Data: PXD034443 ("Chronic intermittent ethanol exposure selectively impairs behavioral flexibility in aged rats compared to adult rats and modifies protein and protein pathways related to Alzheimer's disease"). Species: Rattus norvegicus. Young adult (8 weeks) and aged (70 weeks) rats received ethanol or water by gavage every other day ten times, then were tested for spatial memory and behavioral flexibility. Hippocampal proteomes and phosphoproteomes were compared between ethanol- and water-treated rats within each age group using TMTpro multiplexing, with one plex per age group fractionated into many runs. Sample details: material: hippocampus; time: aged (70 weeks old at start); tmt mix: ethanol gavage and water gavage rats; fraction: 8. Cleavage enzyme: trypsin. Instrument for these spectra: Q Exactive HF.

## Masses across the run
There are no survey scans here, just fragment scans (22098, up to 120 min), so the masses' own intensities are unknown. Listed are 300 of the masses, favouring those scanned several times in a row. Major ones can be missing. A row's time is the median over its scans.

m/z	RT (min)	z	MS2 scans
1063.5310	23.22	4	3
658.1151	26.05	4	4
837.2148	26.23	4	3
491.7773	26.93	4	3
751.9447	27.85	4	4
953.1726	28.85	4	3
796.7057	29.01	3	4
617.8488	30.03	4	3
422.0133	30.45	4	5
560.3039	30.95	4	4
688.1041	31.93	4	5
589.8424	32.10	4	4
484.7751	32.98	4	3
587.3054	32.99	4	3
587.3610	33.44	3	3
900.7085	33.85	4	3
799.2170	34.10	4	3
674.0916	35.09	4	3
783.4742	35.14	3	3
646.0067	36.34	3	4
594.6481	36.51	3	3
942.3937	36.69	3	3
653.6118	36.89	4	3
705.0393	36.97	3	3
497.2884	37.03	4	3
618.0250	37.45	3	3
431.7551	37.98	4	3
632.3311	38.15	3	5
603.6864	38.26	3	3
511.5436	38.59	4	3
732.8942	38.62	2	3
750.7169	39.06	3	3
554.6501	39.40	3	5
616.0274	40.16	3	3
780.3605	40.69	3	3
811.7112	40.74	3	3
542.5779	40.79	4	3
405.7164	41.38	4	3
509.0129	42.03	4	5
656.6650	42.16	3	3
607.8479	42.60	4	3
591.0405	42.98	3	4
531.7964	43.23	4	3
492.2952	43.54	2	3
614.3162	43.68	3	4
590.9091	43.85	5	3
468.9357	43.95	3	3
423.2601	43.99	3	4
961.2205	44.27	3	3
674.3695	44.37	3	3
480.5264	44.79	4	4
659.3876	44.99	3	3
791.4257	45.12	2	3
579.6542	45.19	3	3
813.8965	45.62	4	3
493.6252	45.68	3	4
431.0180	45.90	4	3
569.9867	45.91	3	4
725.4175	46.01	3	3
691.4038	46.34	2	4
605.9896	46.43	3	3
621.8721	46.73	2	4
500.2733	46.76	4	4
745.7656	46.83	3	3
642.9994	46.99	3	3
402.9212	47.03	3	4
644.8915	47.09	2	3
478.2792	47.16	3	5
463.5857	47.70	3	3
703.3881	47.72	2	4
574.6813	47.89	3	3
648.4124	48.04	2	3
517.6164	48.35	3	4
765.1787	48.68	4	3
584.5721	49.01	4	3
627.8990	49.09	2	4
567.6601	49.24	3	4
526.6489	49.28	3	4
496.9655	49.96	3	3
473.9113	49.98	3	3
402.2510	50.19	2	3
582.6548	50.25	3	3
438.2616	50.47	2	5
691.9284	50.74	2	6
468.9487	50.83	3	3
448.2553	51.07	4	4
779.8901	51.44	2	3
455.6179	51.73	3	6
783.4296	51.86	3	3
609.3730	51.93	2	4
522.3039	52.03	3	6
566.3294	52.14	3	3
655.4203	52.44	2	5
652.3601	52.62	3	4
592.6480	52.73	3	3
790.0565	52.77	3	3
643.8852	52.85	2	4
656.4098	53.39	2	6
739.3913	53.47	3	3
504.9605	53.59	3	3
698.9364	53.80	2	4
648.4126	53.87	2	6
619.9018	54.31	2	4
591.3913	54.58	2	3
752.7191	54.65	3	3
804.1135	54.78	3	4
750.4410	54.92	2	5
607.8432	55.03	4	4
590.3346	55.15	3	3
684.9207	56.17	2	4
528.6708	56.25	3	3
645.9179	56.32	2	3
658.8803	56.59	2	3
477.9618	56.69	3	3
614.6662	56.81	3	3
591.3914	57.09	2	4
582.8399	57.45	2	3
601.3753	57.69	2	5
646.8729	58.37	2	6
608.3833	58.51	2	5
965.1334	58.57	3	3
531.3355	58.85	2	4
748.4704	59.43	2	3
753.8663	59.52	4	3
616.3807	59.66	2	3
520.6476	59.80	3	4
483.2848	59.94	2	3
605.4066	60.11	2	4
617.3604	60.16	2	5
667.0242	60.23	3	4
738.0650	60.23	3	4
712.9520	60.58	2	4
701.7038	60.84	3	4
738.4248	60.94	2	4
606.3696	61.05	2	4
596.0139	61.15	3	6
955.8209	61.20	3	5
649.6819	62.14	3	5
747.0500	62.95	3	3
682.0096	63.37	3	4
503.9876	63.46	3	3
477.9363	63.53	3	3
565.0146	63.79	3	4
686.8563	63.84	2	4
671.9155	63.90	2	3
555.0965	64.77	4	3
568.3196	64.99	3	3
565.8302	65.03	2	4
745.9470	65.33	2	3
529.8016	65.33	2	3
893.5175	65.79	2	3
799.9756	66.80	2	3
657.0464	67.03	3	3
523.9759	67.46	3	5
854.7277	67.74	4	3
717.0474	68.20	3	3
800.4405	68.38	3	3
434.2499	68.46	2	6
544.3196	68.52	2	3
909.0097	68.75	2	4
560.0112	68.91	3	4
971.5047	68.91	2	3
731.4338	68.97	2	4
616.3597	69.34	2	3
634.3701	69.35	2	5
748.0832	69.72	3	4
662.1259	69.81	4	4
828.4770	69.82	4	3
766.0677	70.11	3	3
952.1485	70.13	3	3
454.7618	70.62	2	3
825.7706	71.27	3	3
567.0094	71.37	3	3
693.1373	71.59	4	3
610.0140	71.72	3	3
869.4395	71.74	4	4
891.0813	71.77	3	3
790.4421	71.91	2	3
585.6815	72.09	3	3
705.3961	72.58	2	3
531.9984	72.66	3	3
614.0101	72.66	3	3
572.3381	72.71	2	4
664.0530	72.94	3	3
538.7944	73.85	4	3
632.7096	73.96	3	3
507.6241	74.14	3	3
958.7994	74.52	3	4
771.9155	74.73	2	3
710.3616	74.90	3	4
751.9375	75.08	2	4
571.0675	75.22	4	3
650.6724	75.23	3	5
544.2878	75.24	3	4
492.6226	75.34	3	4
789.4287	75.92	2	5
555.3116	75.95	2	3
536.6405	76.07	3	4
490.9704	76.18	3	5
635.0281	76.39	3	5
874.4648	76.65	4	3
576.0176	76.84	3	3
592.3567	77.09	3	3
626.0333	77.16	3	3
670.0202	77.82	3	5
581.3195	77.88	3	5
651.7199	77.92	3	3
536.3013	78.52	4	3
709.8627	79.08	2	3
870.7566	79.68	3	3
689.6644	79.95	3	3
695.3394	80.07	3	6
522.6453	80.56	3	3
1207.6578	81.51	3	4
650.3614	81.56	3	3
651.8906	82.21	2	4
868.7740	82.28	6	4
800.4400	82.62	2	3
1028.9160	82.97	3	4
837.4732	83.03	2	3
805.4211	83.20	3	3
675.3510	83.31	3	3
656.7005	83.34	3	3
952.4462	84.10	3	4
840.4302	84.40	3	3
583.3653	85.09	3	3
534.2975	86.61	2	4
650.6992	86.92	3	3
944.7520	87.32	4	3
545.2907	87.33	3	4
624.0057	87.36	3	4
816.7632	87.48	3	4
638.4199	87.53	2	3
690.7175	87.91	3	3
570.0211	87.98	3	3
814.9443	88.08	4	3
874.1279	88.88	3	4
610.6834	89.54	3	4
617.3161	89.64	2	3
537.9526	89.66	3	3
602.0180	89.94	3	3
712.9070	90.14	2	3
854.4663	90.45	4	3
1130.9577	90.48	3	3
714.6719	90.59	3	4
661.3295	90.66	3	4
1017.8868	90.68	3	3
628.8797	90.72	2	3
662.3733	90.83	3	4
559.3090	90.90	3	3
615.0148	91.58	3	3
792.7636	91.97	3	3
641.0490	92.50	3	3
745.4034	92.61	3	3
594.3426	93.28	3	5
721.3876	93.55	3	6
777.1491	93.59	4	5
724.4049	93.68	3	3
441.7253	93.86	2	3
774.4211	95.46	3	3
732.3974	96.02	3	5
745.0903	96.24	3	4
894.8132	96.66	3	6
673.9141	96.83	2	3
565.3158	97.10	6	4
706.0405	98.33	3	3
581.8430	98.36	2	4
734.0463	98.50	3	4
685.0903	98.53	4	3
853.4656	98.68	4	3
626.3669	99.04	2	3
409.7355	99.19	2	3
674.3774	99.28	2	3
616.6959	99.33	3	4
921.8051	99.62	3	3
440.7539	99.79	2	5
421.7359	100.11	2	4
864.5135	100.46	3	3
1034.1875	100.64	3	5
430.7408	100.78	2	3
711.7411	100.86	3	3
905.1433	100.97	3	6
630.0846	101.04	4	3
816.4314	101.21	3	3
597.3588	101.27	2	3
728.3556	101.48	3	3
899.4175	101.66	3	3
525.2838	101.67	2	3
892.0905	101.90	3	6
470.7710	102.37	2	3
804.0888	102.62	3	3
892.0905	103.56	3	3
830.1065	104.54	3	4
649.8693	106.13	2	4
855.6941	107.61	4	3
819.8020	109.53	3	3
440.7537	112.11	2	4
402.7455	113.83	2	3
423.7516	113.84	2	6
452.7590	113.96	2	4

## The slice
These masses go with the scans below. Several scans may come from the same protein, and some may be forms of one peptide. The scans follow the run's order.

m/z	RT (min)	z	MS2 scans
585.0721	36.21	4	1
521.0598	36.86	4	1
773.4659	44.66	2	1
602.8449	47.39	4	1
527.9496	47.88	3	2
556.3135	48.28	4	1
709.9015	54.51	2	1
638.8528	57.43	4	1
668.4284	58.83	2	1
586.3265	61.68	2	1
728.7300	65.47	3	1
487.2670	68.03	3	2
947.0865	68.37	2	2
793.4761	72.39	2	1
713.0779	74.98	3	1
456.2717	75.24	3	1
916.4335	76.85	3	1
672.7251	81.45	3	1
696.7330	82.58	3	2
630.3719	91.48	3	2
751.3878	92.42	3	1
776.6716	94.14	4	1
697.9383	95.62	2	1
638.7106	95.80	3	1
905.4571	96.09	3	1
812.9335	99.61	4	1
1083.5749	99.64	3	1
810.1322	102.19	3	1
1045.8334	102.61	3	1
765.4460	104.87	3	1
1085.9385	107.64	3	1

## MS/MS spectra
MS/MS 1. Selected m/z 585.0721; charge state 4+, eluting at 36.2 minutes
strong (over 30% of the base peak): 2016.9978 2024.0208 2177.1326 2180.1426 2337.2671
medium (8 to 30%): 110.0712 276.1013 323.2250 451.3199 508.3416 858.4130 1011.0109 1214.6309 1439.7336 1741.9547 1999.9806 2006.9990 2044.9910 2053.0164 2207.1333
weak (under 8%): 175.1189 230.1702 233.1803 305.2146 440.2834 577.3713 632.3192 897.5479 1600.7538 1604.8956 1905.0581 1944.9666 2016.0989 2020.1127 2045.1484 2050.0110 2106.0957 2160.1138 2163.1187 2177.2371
Ranking:
1) [TMTpro]-K[TMTpro]C[Carbamidomethyl]PESLRPETVRPC[Carbamidomethyl] - good
From: Thrombospondin type-1 domain-containing protein 7A (Thsd7a, F1MA97)
Peak identities:
* 276.1013 = y2+
* 305.2146 = whole tag
* 632.3192 = y5+
* 858.4130 = y7+
* 897.5479 = b2+
* 1214.6309 = y10+
* 1600.7538 = y13+
* 2045.1484 = b12-NH3+
* 2337.2671 = parent+

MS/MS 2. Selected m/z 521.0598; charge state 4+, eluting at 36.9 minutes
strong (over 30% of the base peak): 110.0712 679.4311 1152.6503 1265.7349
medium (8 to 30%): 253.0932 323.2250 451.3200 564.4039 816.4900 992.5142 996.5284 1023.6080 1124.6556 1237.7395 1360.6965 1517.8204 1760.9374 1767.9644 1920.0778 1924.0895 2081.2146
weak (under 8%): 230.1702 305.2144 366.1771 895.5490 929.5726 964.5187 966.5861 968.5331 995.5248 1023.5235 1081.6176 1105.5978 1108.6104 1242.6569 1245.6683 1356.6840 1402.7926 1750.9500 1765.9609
Ranking: none found

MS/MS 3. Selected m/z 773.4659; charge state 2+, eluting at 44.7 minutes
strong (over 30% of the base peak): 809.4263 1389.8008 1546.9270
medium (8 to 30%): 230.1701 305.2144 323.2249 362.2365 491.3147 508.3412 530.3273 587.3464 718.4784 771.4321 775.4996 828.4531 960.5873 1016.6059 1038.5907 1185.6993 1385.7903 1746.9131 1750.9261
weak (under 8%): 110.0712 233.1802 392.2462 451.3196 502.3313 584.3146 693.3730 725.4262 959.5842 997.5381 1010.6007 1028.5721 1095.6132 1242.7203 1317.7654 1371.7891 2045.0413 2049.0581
Ranking:
1) [TMTpro]-GPAGPSGPIGK[TMTpro] - firm
From: Collagen alpha-2(I) chain (Col1a2, P02466)
Peak identities:
* 305.2144 = whole tag
* 362.2365 = b1+
* 451.3196 = y1+
* 491.3147 = y2-NH3+
* 502.3313 = a3+
* 508.3412 = y2+
* 530.3273 = b3+
* 587.3464 = b4+
* 718.4784 = y4+
* 771.4321 = b6+
* 775.4996 = y5+
* 828.4531 = b7+
* 959.5842 = y7+
* 1010.6007 = a9+
* 1016.6059 = y8+
* 1038.5907 = b9+
* 1095.6132 = b10+

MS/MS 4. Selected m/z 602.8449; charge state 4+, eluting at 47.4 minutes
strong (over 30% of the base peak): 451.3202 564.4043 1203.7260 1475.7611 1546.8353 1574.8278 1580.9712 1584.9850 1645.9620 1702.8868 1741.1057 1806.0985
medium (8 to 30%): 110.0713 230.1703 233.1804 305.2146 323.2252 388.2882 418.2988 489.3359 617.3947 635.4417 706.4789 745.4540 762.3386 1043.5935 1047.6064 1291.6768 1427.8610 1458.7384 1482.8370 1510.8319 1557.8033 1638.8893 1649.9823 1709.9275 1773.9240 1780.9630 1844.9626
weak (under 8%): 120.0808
Ranking:
1) [TMTpro]-LAQQM[Oxidation]ENRPSVQAALK[TMTpro] - firm
From: Chromatin target of PRMT1 protein (Chtop, Q498T2)
Peak identities:
* 305.2146 = whole tag
* 418.2988 = b1+
* 451.3202 = y1+
* 489.3359 = b2+
* 564.4043 = y2+
* 617.3947 = b3+
* 635.4417 = y3+
* 706.4789 = y4+
* 745.4540 = b4+
* 1291.6768 = b8+
* 1458.7384 = b10-NH3+
* 1475.7611 = b10+
* 1510.8319 = b11-CH4SO+
* 1546.8353 = a11+
* 1557.8033 = b11-NH3+
* 1574.8278 = b11+
* 1638.8893 = b12-CH4SO+
* 1702.8868 = b12+
* 1709.9275 = b13-CH4SO+
* 1773.9240 = b13+
* 1780.9630 = b14-CH4SO+
* 1844.9626 = b14+

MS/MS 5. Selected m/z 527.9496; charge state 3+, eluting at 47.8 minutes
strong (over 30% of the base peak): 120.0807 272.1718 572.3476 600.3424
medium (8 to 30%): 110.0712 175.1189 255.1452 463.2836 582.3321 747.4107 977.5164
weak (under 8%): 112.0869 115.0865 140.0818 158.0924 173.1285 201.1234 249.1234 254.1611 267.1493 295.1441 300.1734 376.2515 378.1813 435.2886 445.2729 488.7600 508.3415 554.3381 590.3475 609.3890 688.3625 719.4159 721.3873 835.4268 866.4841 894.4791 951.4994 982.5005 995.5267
Ranking:
1) [TMTpro]-ASHFFTVTDPR - firm
From: a variant or close relative of Sideroflexin-1 (Sfxn1, Q63965)
Peak identities:
* 110.0712 = imm. H
* 112.0869 = imm. R-NH3
* 120.0807 = imm. F
* 158.0924 = y1-NH3+
* 173.1285 = int. TV-CO
* 175.1189 = y1+
* 201.1234 = int. TV
* 249.1234 = int. FT
* 254.1611 = y2-H2O+
* 255.1452 = y2-NH3+
* 267.1493 = int. FF-CO
* 272.1718 = y2+
* 295.1441 = int. FF
* 376.2515 = b1+
* 435.2886 = a2+
* 445.2729 = b2-H2O+
* 463.2836 = b2+
* 572.3476 = a3+
* 582.3321 = b3-H2O+
* 600.3424 = b3+
* 688.3625 = y6+
* 719.4159 = a4+
* 747.4107 = b4+
* 835.4268 = y7+
* 866.4841 = a5+
* 894.4791 = b5+
* 977.5164 = b6-H2O+
* 982.5005 = y8+
* 995.5267 = b6+

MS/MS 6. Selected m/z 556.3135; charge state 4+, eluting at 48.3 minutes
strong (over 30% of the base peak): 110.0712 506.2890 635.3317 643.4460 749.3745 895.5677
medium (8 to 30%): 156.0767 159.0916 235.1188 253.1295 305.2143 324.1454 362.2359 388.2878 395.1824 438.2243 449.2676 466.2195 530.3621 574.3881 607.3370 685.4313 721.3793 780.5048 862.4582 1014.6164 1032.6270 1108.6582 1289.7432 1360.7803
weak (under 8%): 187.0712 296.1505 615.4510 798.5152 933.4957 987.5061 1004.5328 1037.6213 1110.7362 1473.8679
Ranking:
1) [TMTpro]-GSGENLAAWHPIK[TMTpro]PH - firm
From: Neuronal pentraxin receptor (Nptxr, O35764)
Peak identities:
* 110.0712 = imm. H
* 156.0767 = y1+
* 159.0916 = imm. W
* 187.0712 = int. GE
* 235.1188 = y2-H2O+
* 253.1295 = y2+
* 296.1505 = int. WH-CO
* 305.2143 = whole tag
* 324.1454 = int. WH
* 362.2359 = b1+
* 395.1824 = int. AWH
* 449.2676 = b2+
* 466.2195 = int. AAWH
* 506.2890 = b3+
* 530.3621 = int. K[TMTpro]P
* 607.3370 = a4+
* 635.3317 = b4+
* 643.4460 = int. PIK[TMTpro]
* 685.4313 = y3+
* 721.3793 = a5+
* 749.3745 = b5+
* 780.5048 = y4-H2O+
* 798.5152 = y4+
* 862.4582 = b6+
* 895.5677 = y5+
* 933.4957 = b7+
* 987.5061 = b8-NH3+
* 1004.5328 = b8+
* 1032.6270 = y6+
* 1289.7432 = y8+
* 1360.7803 = y9+
* 1473.8679 = y10+

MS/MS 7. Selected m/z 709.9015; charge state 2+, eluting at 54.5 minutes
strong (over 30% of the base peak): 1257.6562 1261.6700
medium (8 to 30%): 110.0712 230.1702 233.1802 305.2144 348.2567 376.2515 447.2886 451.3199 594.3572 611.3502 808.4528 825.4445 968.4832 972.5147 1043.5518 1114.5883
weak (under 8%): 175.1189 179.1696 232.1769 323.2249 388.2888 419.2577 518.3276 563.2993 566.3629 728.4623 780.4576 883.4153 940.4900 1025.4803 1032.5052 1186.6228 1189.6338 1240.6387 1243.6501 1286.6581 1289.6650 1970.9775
Ranking:
1) [TMTpro]-AAFDVC[Carbamidomethyl]K[TMTpro] - firm
From: Neuronal pentraxin receptor (Nptxr, O35764)
Peak identities:
* 305.2144 = whole tag
* 348.2567 = a1+
* 376.2515 = b1+
* 447.2886 = b2+
* 451.3199 = y1+
* 566.3629 = a3+
* 594.3572 = b3+
* 611.3502 = y2+
* 780.4576 = a5+
* 808.4528 = b5+
* 825.4445 = y4+
* 940.4900 = a6+
* 968.4832 = b6+
* 972.5147 = y5+
* 1043.5518 = y6+

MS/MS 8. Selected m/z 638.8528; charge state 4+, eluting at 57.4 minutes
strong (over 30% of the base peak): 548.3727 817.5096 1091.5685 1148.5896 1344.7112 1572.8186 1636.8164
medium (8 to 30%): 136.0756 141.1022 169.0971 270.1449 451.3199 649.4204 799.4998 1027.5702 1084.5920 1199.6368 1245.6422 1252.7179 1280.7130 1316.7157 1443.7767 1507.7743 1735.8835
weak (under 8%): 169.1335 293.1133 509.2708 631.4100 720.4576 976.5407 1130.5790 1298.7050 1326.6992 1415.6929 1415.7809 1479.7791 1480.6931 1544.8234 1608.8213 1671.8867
Ranking: unknown

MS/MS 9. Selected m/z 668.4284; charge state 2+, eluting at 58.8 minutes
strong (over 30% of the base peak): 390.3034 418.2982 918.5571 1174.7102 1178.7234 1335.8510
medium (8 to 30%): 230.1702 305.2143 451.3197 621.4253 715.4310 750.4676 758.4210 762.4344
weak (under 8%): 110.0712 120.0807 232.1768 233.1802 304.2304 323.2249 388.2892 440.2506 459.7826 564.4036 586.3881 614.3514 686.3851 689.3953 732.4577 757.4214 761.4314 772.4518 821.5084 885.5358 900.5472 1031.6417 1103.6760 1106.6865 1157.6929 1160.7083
Ranking:
1) [TMTpro]-LPAEGLK[TMTpro] - firm
From: E3 ubiquitin-protein ligase RNF13 (Rnf13, Q66HG0)
Peak identities:
* 305.2143 = whole tag
* 390.3034 = a1+
* 418.2982 = b1+
* 451.3197 = y1+
* 459.7826 = y6++
* 564.4036 = y2+
* 586.3881 = b3+
* 621.4253 = y3+
* 715.4310 = b4+
* 732.4577 = y4-H2O+
* 750.4676 = y4+
* 772.4518 = b5+
* 821.5084 = y5+
* 885.5358 = b6+
* 900.5472 = y6-H2O+
* 918.5571 = y6+
* 1335.8510 = parent+

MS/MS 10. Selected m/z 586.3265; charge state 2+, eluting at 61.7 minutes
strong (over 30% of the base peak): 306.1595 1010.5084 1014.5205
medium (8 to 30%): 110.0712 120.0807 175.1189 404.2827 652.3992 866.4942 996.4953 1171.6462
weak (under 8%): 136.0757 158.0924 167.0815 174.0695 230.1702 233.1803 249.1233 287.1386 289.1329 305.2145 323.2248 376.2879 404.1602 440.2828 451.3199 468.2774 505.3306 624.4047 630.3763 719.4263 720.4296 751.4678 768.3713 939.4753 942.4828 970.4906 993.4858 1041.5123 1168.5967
Ranking:
1) [TMTpro]-VTFVDMR - firm
From: Thrombospondin type-1 domain-containing protein 7A (Thsd7a, F1MA97)
Peak identities:
* 120.0807 = imm. F
* 158.0924 = y1-NH3+
* 175.1189 = y1+
* 249.1233 = int. TF
* 289.1329 = y2-NH3+
* 305.2145 = whole tag
* 306.1595 = y2+
* 376.2879 = a1+
* 404.1602 = y3-NH3+
* 404.2827 = b1+
* 505.3306 = b2+
* 624.4047 = a3+
* 652.3992 = b3+
* 751.4678 = b4+
* 768.3713 = y6+
* 866.4942 = b5+
* 1171.6462 = parent+

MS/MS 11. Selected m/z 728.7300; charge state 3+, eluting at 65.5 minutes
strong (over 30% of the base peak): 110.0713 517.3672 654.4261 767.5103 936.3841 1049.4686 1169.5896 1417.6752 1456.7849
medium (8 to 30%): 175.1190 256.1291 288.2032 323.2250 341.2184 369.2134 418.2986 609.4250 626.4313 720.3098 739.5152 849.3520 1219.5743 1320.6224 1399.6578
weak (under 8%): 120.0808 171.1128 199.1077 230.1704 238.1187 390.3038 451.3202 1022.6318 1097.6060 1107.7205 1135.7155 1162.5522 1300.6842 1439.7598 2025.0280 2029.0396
Ranking:
1) [TMTpro]-IVHLPTGIISEC[Carbamidomethyl]QQER - firm
From: Peptide chain release factor 1-like, mitochondrial (Mtrf1l, Q4V7E5)
Peak identities:
* 110.0713 = imm. H
* 171.1128 = int. GI
* 175.1190 = y1+
* 199.1077 = int. PT
* 238.1187 = int. PTG-H2O
* 256.1291 = int. PTG
* 369.2134 = int. LPTG
* 390.3038 = a1+
* 418.2986 = b1+
* 517.3672 = b2+
* 626.4313 = a3+
* 654.4261 = b3+
* 720.3098 = y5+
* 739.5152 = a4+
* 767.5103 = b4+
* 849.3520 = y6+
* 936.3841 = y7+
* 1022.6318 = b7+
* 1049.4686 = y8+
* 1107.7205 = a8+
* 1135.7155 = b8+
* 1162.5522 = y9+
* 1219.5743 = y10+
* 1320.6224 = y11+
* 1399.6578 = y12-H2O+
* 1417.6752 = y12+

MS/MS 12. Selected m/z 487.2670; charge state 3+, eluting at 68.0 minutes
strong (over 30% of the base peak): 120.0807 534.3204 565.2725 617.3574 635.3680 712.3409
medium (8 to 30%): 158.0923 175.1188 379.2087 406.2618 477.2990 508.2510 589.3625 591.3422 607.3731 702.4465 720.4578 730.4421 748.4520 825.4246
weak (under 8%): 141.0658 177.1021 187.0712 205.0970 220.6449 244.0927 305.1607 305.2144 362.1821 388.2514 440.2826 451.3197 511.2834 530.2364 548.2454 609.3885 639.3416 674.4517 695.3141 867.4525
Ranking:
1) [TMTpro]-TAGTLFGEGFR - firm
From: ATPase family AAA domain-containing protein 3A (Atad3a, Q3KRE0)
Peak identities:
* 120.0807 = imm. F
* 158.0923 = y1-NH3+
* 175.1188 = y1+
* 177.1021 = int. FG-CO
* 187.0712 = int. GE
* 205.0970 = int. FG
* 244.0927 = int. GEG
* 305.1607 = y2-NH3+
* 305.2144 = whole tag
* 362.1821 = y3-NH3+
* 379.2087 = y3+
* 406.2618 = b1+
* 477.2990 = b2+
* 508.2510 = y4+
* 534.3204 = b3+
* 548.2454 = y5-NH3+
* 565.2725 = y5+
* 607.3731 = a4+
* 617.3574 = b4-H2O+
* 635.3680 = b4+
* 695.3141 = y6-NH3+
* 712.3409 = y6+
* 720.4578 = a5+
* 730.4421 = b5-H2O+
* 748.4520 = b5+
* 825.4246 = y7+

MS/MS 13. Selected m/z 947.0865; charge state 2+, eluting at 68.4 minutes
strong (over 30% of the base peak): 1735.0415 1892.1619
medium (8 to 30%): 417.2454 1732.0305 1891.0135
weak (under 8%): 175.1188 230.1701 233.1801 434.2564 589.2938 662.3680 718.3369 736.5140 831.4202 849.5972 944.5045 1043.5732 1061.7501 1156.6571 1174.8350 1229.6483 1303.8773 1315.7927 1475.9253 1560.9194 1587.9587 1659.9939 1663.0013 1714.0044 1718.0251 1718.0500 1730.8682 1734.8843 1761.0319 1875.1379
Ranking:
1) [TMTpro]-K[TMTpro]LVIIEGDLER - good
From: Tropomyosin alpha-3 chain (Tpm3, Q63610)
Peak identities:
* 175.1188 = y1+
* 417.2454 = y3+
* 589.2938 = y5+
* 718.3369 = y6+
* 831.4202 = y7+
* 944.5045 = y8+
* 1043.5732 = y9+
* 1156.6571 = y10+

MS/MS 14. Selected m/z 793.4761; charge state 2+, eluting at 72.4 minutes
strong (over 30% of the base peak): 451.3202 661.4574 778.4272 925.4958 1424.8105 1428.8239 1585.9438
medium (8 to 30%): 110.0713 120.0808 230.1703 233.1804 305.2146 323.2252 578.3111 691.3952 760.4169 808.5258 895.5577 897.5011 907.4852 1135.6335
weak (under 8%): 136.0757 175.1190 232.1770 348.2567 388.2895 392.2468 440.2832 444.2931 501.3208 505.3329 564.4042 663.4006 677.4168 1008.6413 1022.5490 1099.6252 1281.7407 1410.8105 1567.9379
Ranking:
1) [TMTpro]-SGEISFPIK[TMTpro] - firm
From: Myocardin related transcription factor B (Mrtfb, A0A8I6GJE3)
Peak identities:
* 120.0808 = imm. F
* 305.2146 = whole tag
* 392.2468 = b1+
* 451.3202 = y1+
* 564.4042 = y2+
* 578.3111 = b3+
* 661.4574 = y3+
* 663.4006 = a4+
* 691.3952 = b4+
* 760.4169 = b5-H2O+
* 778.4272 = b5+
* 808.5258 = y4+
* 895.5577 = y5+
* 897.5011 = a6+
* 907.4852 = b6-H2O+
* 925.4958 = b6+
* 1008.6413 = y6+
* 1022.5490 = b7+
* 1135.6335 = b8+
* 1585.9438 = parent+

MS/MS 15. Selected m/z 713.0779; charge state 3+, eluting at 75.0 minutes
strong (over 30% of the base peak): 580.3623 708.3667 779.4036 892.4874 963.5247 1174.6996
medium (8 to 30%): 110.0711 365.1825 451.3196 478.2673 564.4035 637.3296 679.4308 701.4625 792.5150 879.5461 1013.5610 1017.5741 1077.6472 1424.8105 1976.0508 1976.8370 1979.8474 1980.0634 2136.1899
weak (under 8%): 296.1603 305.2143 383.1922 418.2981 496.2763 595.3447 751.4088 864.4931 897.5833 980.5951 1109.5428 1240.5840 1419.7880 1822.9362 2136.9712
Ranking:
1) [TMTpro]-SMGGAAIAPPTSLVEK[TMTpro] - firm
From: Splicing factor 45 (Rbm17, Q6AY02)
Peak identities:
* 296.1603 = int. PPT
* 305.2143 = whole tag
* 383.1922 = int. PPTS
* 451.3196 = y1+
* 496.2763 = int. PPTSL
* 580.3623 = y2+
* 595.3447 = int. PPTSLV
* 637.3296 = b4+
* 679.4308 = y3+
* 708.3667 = b5+
* 751.4088 = a6+
* 779.4036 = b6+
* 792.5150 = y4+
* 864.4931 = y15-H2O++
* 879.5461 = y5+
* 892.4874 = b7+
* 963.5247 = b8+
* 980.5951 = y6+
* 1077.6472 = y7+
* 1174.6996 = y8+

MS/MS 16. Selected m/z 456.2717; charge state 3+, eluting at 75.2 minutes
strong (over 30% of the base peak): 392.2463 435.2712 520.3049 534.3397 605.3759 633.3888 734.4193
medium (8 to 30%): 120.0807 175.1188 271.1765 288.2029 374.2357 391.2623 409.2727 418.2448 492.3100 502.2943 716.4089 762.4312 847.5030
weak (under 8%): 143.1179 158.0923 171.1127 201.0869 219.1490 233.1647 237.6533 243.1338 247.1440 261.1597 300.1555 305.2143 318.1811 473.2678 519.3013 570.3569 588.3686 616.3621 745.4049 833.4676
Ranking:
1) [TMTpro]-SQLEAVFLR - firm
From: 5'-3' exonuclease PLD3 (Pld3, Q5FVH2)
Peak identities:
* 120.0807 = imm. F
* 143.1179 = int. AV-CO
* 158.0923 = y1-NH3+
* 171.1127 = int. AV
* 175.1188 = y1+
* 201.0869 = int. EA
* 219.1490 = int. VF-CO
* 233.1647 = int. FL-CO
* 243.1338 = int. LE
* 247.1440 = int. VF
* 261.1597 = int. FL
* 271.1765 = y2-NH3+
* 288.2029 = y2+
* 300.1555 = int. EAV
* 305.2143 = whole tag
* 318.1811 = int. AVF
* 392.2463 = b1+
* 418.2448 = y3-NH3+
* 435.2712 = y3+
* 492.3100 = a2+
* 502.2943 = b2-H2O+
* 520.3049 = b2+
* 534.3397 = y4+
* 605.3759 = y5+
* 616.3621 = b3-NH3+
* 633.3888 = b3+
* 716.4089 = y6-H2O+
* 734.4193 = y6+
* 745.4049 = b4-NH3+
* 762.4312 = b4+
* 833.4676 = b5+
* 847.5030 = y7+

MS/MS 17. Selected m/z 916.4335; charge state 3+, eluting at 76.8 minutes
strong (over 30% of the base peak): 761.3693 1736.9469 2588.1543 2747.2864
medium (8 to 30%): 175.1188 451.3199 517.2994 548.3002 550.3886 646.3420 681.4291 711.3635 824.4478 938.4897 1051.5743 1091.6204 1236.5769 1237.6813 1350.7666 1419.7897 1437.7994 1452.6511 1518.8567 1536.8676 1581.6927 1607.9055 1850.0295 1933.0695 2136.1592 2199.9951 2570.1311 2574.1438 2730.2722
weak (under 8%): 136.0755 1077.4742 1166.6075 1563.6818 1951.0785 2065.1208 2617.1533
Ranking:
1) [TMTpro]-QDYINLDESEAAAFDDEWRR - firm
From: Myeloid leukemia factor 2 (Mlf2, A0ABK0LWT5)
Peak identities:
* 136.0755 = imm. Y
* 175.1188 = y1+
* 517.2994 = y3+
* 548.3002 = b2+
* 646.3420 = y4+
* 711.3635 = b3+
* 761.3693 = y5+
* 824.4478 = b4+
* 938.4897 = b5+
* 1051.5743 = b6+
* 1077.4742 = y8-NH3+
* 1166.6075 = b7+
* 1236.5769 = y10+
* 1452.6511 = y12+
* 1563.6818 = y13-H2O+
* 1581.6927 = y13+
* 2199.9951 = y18+
* 2747.2864 = parent+

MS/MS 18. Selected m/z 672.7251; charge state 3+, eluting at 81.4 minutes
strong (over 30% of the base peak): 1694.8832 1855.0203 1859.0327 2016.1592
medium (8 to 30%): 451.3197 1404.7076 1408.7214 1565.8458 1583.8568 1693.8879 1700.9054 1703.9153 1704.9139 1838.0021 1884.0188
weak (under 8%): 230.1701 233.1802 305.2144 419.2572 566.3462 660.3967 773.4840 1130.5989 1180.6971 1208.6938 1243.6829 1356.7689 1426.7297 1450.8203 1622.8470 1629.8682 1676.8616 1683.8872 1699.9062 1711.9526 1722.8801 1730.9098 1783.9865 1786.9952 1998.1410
Ranking:
1) [TMTpro]-NLQLLGATAIEDK[TMTpro] with a sodium ion in place of a proton (+21.982 Da) (unlocalised) - tentative
From: Phospholipid-transporting ATPase (Atp8a1, A6JDA0), if the peptide is right
Peak identities:
* 305.2144 = whole tag
* 419.2572 = b1+
* 451.3197 = y1+
* 566.3462 = y2+
* 660.3967 = b3+
* 773.4840 = b4+
* 1130.5989 = y8+
* 1243.6829 = y9+
* 1356.7689 = y10+
* 1450.8203 = b11+
* 1565.8458 = b12+
* 2016.1592 = parent+

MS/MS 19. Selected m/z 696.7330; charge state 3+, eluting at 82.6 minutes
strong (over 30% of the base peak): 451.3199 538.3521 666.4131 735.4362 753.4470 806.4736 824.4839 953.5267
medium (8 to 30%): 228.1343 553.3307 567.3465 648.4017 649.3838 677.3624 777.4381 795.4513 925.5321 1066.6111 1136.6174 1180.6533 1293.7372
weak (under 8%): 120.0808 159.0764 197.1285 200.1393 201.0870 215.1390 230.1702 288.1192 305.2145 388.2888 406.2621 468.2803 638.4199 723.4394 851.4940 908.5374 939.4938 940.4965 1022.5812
Ranking:
1) [TMTpro]-TFLSAELNLEQSK[TMTpro] - firm
From: SLIT-ROBO Rho GTPase-activating protein 2 (Srgap2, D4A208)
Peak identities:
* 120.0808 = imm. F
* 159.0764 = int. SA
* 200.1393 = int. LN-CO
* 201.0870 = int. AE
* 228.1343 = int. LN
* 288.1192 = int. SAE
* 305.2145 = whole tag
* 406.2621 = b1+
* 451.3199 = y1+
* 538.3521 = y2+
* 553.3307 = b2+
* 638.4199 = a3+
* 648.4017 = b3-H2O+
* 649.3838 = y3-NH3+
* 666.4131 = b3+
* 735.4362 = b4-H2O+
* 753.4470 = b4+
* 777.4381 = y4-H2O+
* 795.4513 = y4+
* 806.4736 = b5-H2O+
* 824.4839 = b5+
* 908.5374 = y5+
* 925.5321 = a6+
* 953.5267 = b6+
* 1022.5812 = y6+
* 1066.6111 = b7+
* 1180.6533 = b8+
* 1293.7372 = b9+
Probable co-eluting peptide: [TMTpro]-YVVGQTPVYVPYEIR, 3+, precursor 696.39. Ions: b2+ 567.3465, y5+ 677.3624, b4+ 723.4394, b5+ 851.4940, y7+ 939.4938

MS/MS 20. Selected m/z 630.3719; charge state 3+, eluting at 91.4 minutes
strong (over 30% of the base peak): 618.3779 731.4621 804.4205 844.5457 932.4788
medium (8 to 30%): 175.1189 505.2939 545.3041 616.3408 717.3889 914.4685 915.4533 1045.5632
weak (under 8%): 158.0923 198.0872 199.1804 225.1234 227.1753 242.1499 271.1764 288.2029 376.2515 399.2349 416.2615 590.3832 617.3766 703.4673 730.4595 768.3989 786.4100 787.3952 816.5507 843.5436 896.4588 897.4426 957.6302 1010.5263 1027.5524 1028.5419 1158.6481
Ranking:
1) [TMTpro]-AELLLLQSTAEQLR - firm
From: Neuronal pentraxin receptor (Nptxr, O35764)
Peak identities:
* 158.0923 = y1-NH3+
* 175.1189 = y1+
* 199.1804 = int. LL-CO
* 227.1753 = int. LL
* 242.1499 = int. LQ
* 271.1764 = y2-NH3+
* 288.2029 = y2+
* 376.2515 = b1+
* 399.2349 = y3-NH3+
* 416.2615 = y3+
* 505.2939 = b2+
* 545.3041 = y4+
* 590.3832 = a3+
* 616.3408 = y5+
* 618.3779 = b3+
* 703.4673 = a4+
* 717.3889 = y6+
* 731.4621 = b4+
* 786.4100 = y7-H2O+
* 787.3952 = y7-NH3+
* 804.4205 = y7+
* 816.5507 = a5+
* 844.5457 = b5+
* 914.4685 = y8-H2O+
* 915.4533 = y8-NH3+
* 932.4788 = y8+
* 957.6302 = b6+
* 1027.5524 = y9-H2O+
* 1028.5419 = y9-NH3+
* 1045.5632 = y9+
* 1158.6481 = y10+

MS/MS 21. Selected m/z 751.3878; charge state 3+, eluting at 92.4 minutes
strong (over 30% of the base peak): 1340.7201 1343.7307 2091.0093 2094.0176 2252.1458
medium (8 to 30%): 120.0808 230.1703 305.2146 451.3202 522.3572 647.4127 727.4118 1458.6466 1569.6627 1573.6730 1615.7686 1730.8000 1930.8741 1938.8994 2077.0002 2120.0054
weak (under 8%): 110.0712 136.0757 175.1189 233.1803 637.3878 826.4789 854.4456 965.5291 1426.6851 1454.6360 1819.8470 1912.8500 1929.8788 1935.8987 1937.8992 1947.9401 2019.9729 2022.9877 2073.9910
Ranking:
1) [TMTpro]-GFAFVYFENVDDAK[TMTpro] with a sodium ion in place of a proton (+21.982 Da); the site is not settled - tentative
From: Transformer-2 protein homolog beta (Tra2b, P62997), if the peptide is right
Peak identities:
* 120.0808 = imm. F
* 136.0757 = imm. Y
* 305.2146 = whole tag
* 451.3202 = y1+
* 522.3572 = y2+
* 637.3878 = y3+
* 727.4118 = b4+
* 826.4789 = b5+
* 1426.6851 = y9+
* 1615.7686 = b11+
* 1730.8000 = b12+
* 2252.1458 = parent+

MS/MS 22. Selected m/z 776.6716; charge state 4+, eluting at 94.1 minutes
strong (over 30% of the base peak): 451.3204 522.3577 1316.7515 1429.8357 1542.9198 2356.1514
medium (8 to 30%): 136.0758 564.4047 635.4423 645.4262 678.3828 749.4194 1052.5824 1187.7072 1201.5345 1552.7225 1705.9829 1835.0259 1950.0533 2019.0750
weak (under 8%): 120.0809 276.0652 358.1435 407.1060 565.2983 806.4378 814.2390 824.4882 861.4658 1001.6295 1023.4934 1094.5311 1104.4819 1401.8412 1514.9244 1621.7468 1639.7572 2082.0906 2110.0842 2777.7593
Ranking:
1) [TMTpro]-TK[TMTpro]YWELIYEDC[Carbamidomethyl]MDLIAK[TMTpro] - firm
From: Citrate synthase, mitochondrial (Cs, Q8VHF5)
Peak identities:
* 136.0758 = imm. Y
* 276.0652 = int. DC[Carbamidomethyl]
* 407.1060 = int. DC[Carbamidomethyl]M
* 451.3204 = y1+
* 522.3577 = y2+
* 635.4423 = y3+
* 1001.6295 = b3+
* 1187.7072 = b4+
* 1316.7515 = b5+
* 1401.8412 = a6+
* 1429.8357 = b6+
* 1514.9244 = a7+
* 1542.9198 = b7+
* 1705.9829 = b8+
* 1835.0259 = b9+
* 1950.0533 = b10+
* 2082.0906 = a11+
* 2110.0842 = b11+
* 2356.1514 = b13+
Probable co-eluting peptide: [TMTpro]-EMLAGC[Carbamidomethyl]GAGTC[Carbamidomethyl]QVIVTTPMEMLK[TMTpro], 4+, precursor 777.15. Ions: y2+ 564.4047, b2+ 565.2983, b3+ 678.3828, b4+ 749.4194, b5+ 806.4378, y4+ 824.4882, b7+ 1023.4934, y6+ 1052.5824, b8+ 1094.5311, b13+ 1639.7572

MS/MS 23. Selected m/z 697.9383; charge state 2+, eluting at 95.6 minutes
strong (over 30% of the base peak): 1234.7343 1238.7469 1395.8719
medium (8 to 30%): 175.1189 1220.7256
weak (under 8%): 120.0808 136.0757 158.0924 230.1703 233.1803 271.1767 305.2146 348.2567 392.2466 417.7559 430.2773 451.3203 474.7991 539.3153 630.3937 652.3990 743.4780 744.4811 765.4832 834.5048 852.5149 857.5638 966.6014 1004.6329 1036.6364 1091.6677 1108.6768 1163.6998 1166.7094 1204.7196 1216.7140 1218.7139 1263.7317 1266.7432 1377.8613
Ranking:
1) [TMTpro]-SFLLSLAALR - good
From: 5'-3' exonuclease PLD3 (Pld3, Q5FVH2)
Peak identities:
* 120.0808 = imm. F
* 158.0924 = y1-NH3+
* 175.1189 = y1+
* 271.1767 = y2-NH3+
* 305.2146 = whole tag
* 392.2466 = b1+
* 430.2773 = y4+
* 539.3153 = b2+
* 630.3937 = y6+
* 652.3990 = b3+
* 743.4780 = y7+
* 765.4832 = b4+
* 834.5048 = b5-H2O+
* 852.5149 = b5+
* 1036.6364 = b7+

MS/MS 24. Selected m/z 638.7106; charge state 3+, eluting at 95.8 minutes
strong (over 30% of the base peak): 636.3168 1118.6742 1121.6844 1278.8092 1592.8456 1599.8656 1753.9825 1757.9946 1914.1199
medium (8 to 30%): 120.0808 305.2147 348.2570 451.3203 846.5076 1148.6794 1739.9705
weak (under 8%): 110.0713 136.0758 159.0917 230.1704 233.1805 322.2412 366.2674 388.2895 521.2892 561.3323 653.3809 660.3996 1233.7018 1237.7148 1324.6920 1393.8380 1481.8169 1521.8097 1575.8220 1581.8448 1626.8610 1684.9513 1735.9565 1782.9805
Ranking: unassigned

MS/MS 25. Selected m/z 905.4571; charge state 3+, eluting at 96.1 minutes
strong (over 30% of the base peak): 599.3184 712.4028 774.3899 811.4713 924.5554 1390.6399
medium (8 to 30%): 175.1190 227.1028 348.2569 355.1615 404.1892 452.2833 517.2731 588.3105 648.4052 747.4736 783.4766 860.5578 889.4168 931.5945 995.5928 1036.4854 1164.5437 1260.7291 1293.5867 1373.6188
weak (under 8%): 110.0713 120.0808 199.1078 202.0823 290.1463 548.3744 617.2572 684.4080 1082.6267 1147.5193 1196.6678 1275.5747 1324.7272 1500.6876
Ranking:
1) [TMTpro]-FM[Oxidation]LVLASNQPEQFDWAINDR - firm
From: ATPase family AAA domain-containing protein 3A (Atad3a, Q3KRE0)
Peak identities:
* 120.0808 = imm. F
* 175.1190 = y1+
* 199.1078 = int. PE-CO
* 202.0823 = int. SN
* 227.1028 = int. PE
* 290.1463 = y2+
* 355.1615 = int. QPE
* 404.1892 = y3+
* 452.2833 = b1+
* 517.2731 = y4+
* 588.3105 = y5+
* 599.3184 = b2+
* 617.2572 = int. PEQFD
* 648.4052 = b3-CH4SO+
* 684.4080 = a3+
* 712.4028 = b3+
* 747.4736 = b4-CH4SO+
* 774.3899 = y6+
* 783.4766 = a4+
* 811.4713 = b4+
* 860.5578 = b5-CH4SO+
* 889.4168 = y7+
* 924.5554 = b5+
* 931.5945 = b6-CH4SO+
* 995.5928 = b6+
* 1036.4854 = y8+
* 1082.6267 = b7+
* 1147.5193 = y9-NH3+
* 1164.5437 = y9+
* 1196.6678 = b8+
* 1260.7291 = b9-CH4SO+
* 1275.5747 = y10-H2O+
* 1293.5867 = y10+
* 1324.7272 = b9+
* 1373.6188 = y11-NH3+
* 1390.6399 = y11+
* 1500.6876 = y12-H2O+

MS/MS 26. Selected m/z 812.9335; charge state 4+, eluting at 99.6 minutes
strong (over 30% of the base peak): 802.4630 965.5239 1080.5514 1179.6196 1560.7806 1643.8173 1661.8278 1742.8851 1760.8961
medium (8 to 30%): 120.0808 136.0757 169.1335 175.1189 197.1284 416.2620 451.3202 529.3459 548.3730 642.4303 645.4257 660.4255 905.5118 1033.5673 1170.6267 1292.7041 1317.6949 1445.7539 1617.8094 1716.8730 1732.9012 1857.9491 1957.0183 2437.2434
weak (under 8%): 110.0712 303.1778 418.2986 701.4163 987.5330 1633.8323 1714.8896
Ranking:
1) [TMTpro]-IQVMEQHFQDTVPVIVDYC[Carbamidomethyl]LLLQR - firm
From: VPS8 subunit of CORVET complex (Vps8, A0A8I5XWN5)
Peak identities:
* 110.0712 = imm. H
* 120.0808 = imm. F
* 136.0757 = imm. Y
* 169.1335 = int. VP-CO
* 175.1189 = y1+
* 197.1284 = int. VP
* 303.1778 = y2+
* 416.2620 = y3+
* 418.2986 = b1+
* 529.3459 = y4+
* 642.4303 = y5+
* 645.4257 = b3+
* 802.4630 = y6+
* 905.5118 = b5+
* 965.5239 = y7+
* 1033.5673 = b6+
* 1080.5514 = y8+
* 1170.6267 = b7+
* 1179.6196 = y9+
* 1292.7041 = y10+
* 1317.6949 = b8+
* 1445.7539 = b9+
* 1560.7806 = b10+
* 1633.8323 = a11+
* 1643.8173 = b11-H2O+
* 1661.8278 = b11+
* 1732.9012 = a12+
* 1742.8851 = b12-H2O+
* 1760.8961 = b12+
* 1857.9491 = b13+
* 1957.0183 = b14+

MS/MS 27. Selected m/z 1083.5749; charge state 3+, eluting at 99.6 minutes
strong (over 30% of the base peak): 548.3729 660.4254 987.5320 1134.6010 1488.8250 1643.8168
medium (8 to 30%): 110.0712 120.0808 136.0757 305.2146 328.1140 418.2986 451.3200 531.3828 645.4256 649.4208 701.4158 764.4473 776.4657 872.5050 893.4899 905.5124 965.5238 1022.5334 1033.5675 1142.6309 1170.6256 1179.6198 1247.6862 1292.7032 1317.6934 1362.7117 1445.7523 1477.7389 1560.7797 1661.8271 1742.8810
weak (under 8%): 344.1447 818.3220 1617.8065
The same neutral mass as scan 26, in a different charge state and at about the same time. Shared peaks include scan 26's b7+, b8+, b9+, b10+, b11+, y7+, y9+ and y10+.
Ranking:
1) [TMTpro]-IQVMEQHFQDTVPVIVDYC[Carbamidomethyl]LLLQR - firm
From: VPS8 subunit of CORVET complex (Vps8, A0A8I5XWN5)
Peak identities:
* 110.0712 = imm. H
* 120.0808 = imm. F
* 136.0757 = imm. Y
* 305.2146 = whole tag
* 418.2986 = b1+
* 645.4256 = b3+
* 776.4657 = b4+
* 893.4899 = y15-H2O++
* 905.5124 = b5+
* 965.5238 = y7+
* 1033.5675 = b6+
* 1142.6309 = a7+
* 1170.6256 = b7+
* 1179.6198 = y9+
* 1292.7032 = y10+
* 1317.6934 = b8+
* 1445.7523 = b9+
* 1488.8250 = y12+
* 1560.7797 = b10+
* 1643.8168 = b11-H2O+
* 1661.8271 = b11+
* 1742.8810 = b12-H2O+

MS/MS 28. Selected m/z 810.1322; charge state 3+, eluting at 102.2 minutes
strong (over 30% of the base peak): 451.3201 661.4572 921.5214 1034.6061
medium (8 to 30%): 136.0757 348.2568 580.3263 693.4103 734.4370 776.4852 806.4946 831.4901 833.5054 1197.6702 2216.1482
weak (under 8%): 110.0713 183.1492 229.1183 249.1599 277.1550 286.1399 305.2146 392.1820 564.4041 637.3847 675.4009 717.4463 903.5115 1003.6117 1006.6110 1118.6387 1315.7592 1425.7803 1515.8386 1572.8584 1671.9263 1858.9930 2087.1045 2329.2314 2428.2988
Ranking:
1) [TMTpro]-TSSLLDIYLDGLGDPIK[TMTpro] - firm
From: Protein dispatched homolog 2 (Disp2, D3ZBZ6)
Peak identities:
* 136.0757 = imm. Y
* 229.1183 = int. LD
* 249.1599 = int. IY-CO
* 277.1550 = int. IY
* 286.1399 = int. LDG
* 305.2146 = whole tag
* 392.1820 = int. DIY
* 451.3201 = y1+
* 564.4041 = y2+
* 580.3263 = b3+
* 661.4572 = y3+
* 675.4009 = b4-H2O+
* 693.4103 = b4+
* 776.4852 = y4+
* 806.4946 = b5+
* 833.5054 = y5+
* 903.5115 = b6-H2O+
* 921.5214 = b6+
* 1003.6117 = y7+
* 1006.6110 = a7+
* 1034.6061 = b7+
* 1118.6387 = y8+
* 1197.6702 = b8+
* 1425.7803 = b10+

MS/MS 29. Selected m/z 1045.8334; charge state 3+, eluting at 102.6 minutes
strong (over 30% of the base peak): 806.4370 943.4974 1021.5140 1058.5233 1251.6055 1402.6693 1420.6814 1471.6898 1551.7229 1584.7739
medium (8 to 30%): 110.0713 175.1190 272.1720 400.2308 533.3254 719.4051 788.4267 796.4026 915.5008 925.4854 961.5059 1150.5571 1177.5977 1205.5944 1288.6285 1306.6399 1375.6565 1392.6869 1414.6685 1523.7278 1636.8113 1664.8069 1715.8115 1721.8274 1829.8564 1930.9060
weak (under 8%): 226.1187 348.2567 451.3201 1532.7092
Ranking:
1) [TMTpro]-LDWSHN[Deamidated]FTNMLGYTEPQFTELMR - firm
From: a variant or close relative of Citrate synthase, mitochondrial (Cs, Q8VHF5)
Peak identities:
* 110.0713 = imm. H
* 175.1190 = y1+
* 226.1187 = int. PQ
* 533.3254 = b2+
* 719.4051 = b3+
* 788.4267 = b4-H2O+
* 796.4026 = y6+
* 806.4370 = b4+
* 915.5008 = a5+
* 925.4854 = b5-H2O+
* 943.4974 = b5+
* 1021.5140 = y8+
* 1058.5233 = b6+
* 1150.5571 = y9+
* 1177.5977 = a7+
* 1205.5944 = b7+
* 1251.6055 = y10+
* 1288.6285 = b8-H2O+
* 1306.6399 = b8+
* 1392.6869 = a9+
* 1402.6693 = b9-H2O+
* 1414.6685 = y11+
* 1420.6814 = b9+
* 1471.6898 = y12+
* 1523.7278 = a10+
* 1551.7229 = b10+
* 1584.7739 = y13+
* 1636.8113 = a11+
* 1664.8069 = b11+
* 1715.8115 = y14+
* 1721.8274 = b12+
* 1829.8564 = y15+
* 1930.9060 = y16+

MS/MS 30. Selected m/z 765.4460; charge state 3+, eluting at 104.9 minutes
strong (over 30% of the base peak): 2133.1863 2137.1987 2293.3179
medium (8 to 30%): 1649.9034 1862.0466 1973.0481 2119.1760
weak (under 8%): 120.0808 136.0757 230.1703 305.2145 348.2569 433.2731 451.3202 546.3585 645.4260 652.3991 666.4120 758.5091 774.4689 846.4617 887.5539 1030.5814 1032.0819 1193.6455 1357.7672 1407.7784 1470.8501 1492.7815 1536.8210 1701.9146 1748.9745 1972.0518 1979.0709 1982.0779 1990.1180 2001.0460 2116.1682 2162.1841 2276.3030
Ranking: none found

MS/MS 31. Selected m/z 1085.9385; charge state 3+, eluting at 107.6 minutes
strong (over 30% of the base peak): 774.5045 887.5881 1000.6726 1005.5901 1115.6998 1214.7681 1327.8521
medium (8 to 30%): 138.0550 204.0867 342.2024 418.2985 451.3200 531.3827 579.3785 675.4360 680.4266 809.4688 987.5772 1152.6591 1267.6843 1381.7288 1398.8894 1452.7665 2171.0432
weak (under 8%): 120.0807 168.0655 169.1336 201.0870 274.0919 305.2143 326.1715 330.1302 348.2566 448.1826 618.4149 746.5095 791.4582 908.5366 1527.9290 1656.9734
Ranking:
1) [TMTpro]-ILSGVILDVIAEEFANDFPVETQK[TMTpro] - firm
From: Cytoglobin (Cygb, Q921A4)
Peak identities:
* 120.0807 = imm. F
* 201.0870 = int. AE
* 305.2143 = whole tag
* 326.1715 = int. PVE
* 330.1302 = int. AEE
* 342.2024 = int. ILD
* 418.2985 = b1+
* 448.1826 = int. FAND
* 451.3200 = y1+
* 531.3827 = b2+
* 579.3785 = y2+
* 618.4149 = b3+
* 675.4360 = b4+
* 680.4266 = y3+
* 746.5095 = a5+
* 774.5045 = b5+
* 791.4582 = y4-H2O+
* 809.4688 = y4+
* 887.5881 = b6+
* 908.5366 = y5+
* 987.5772 = y6-H2O+
* 1000.6726 = b7+
* 1005.5901 = y6+
* 1115.6998 = b8+
* 1152.6591 = y7+
* 1214.7681 = b9+
* 1267.6843 = y8+
* 1327.8521 = b10+
* 1381.7288 = y9+
* 1398.8894 = b11+
* 1452.7665 = y10+
* 1527.9290 = b12+
* 1656.9734 = b13+

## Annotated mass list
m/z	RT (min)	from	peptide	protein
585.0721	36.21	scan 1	[TMTpro]-K[TMTpro]C[Carbamidomethyl]PESLRPETVRPC[Carbamidomethyl]	Thsd7a
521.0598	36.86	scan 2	unlabelled	-
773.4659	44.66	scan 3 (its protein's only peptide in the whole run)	[TMTpro]-GPAGPSGPIGK[TMTpro]	Col1a2 (rests on one peptide)
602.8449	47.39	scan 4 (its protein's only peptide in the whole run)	[TMTpro]-LAQQM[Oxidation]ENRPSVQAALK[TMTpro]	Chtop (rests on one peptide)
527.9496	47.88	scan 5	[TMTpro]-ASHFFTVTDPR	a variant or close relative of Sfxn1
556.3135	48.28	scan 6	[TMTpro]-GSGENLAAWHPIK[TMTpro]PH	Nptxr
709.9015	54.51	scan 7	[TMTpro]-AAFDVC[Carbamidomethyl]K[TMTpro]	Nptxr
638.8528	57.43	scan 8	unlabelled	-
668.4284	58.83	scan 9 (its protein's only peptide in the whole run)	[TMTpro]-LPAEGLK[TMTpro]	Rnf13 (rests on one peptide)
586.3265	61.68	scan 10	[TMTpro]-VTFVDMR	Thsd7a
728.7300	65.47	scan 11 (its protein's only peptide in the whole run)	[TMTpro]-IVHLPTGIISEC[Carbamidomethyl]QQER	Mtrf1l (rests on one peptide)
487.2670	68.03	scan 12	[TMTpro]-TAGTLFGEGFR	Atad3a
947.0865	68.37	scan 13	[TMTpro]-K[TMTpro]LVIIEGDLER	Tpm3
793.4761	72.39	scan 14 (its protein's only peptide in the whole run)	[TMTpro]-SGEISFPIK[TMTpro]	Mrtfb (rests on one peptide)
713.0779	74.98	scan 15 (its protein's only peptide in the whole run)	[TMTpro]-SMGGAAIAPPTSLVEK[TMTpro]	Rbm17 (rests on one peptide)
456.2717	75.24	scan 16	[TMTpro]-SQLEAVFLR	Pld3
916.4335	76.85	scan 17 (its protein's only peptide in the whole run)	[TMTpro]-QDYINLDESEAAAFDDEWRR	Mlf2 (rests on one peptide)
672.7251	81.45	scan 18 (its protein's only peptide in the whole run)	[TMTpro]-NLQLLGATAIEDK[TMTpro] and a sodium ion in place of a proton (+21.982 Da), position not fixed by the fragments (only a guess)	Atp8a1, if the peptide is right (rests on one peptide)
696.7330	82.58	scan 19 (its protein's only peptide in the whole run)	[TMTpro]-TFLSAELNLEQSK[TMTpro]	Srgap2 (rests on one peptide)
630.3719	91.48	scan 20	[TMTpro]-AELLLLQSTAEQLR	Nptxr
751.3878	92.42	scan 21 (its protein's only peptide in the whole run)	[TMTpro]-GFAFVYFENVDDAK[TMTpro] and a sodium ion in place of a proton (+21.982 Da), position not fixed by the fragments (only a guess)	Tra2b, if the peptide is right (rests on one peptide)
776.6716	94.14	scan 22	[TMTpro]-TK[TMTpro]YWELIYEDC[Carbamidomethyl]MDLIAK[TMTpro]	Cs
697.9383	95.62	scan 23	[TMTpro]-SFLLSLAALR	Pld3
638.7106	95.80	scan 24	unlabelled	-
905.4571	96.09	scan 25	[TMTpro]-FM[Oxidation]LVLASNQPEQFDWAINDR	Atad3a
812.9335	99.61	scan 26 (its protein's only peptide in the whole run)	[TMTpro]-IQVMEQHFQDTVPVIVDYC[Carbamidomethyl]LLLQR	Vps8 (rests on one peptide)
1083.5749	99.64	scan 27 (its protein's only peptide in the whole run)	[TMTpro]-IQVMEQHFQDTVPVIVDYC[Carbamidomethyl]LLLQR	Vps8 (rests on one peptide)
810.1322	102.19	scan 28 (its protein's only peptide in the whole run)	[TMTpro]-TSSLLDIYLDGLGDPIK[TMTpro]	Disp2 (rests on one peptide)
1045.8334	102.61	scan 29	[TMTpro]-LDWSHN[Deamidated]FTNMLGYTEPQFTELMR	a variant or close relative of Cs
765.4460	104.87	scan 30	unlabelled	-
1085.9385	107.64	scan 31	[TMTpro]-ILSGVILDVIAEEFANDFPVETQK[TMTpro]	Cygb

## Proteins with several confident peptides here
- Scans 1 and 10: 2 peptides of Thrombospondin type-1 domain-containing protein 7A (Thsd7a, F1MA97). These scans cover residues 740-753 and 1098-1104 of its 1645 residues.
- Scans 6, 7 and 20: 3 peptides of Neuronal pentraxin receptor (Nptxr, O35764). These scans cover residues 116-129, 397-411 and 483-489 of its 494 residues.
- Scans 12 and 25: 2 peptides of ATPase family AAA domain-containing protein 3A (Atad3a, Q3KRE0). These scans cover residues 227-237 and 446-465 of its 591 residues.
- Scans 16 and 23: 2 peptides of 5'-3' exonuclease PLD3 (Pld3, Q5FVH2). These scans cover residues 374-383 and 456-464 of its 488 residues.
- Scans 22 and 29: 2 peptides of Citrate synthase, mitochondrial (Cs, Q8VHF5) or of its close relatives.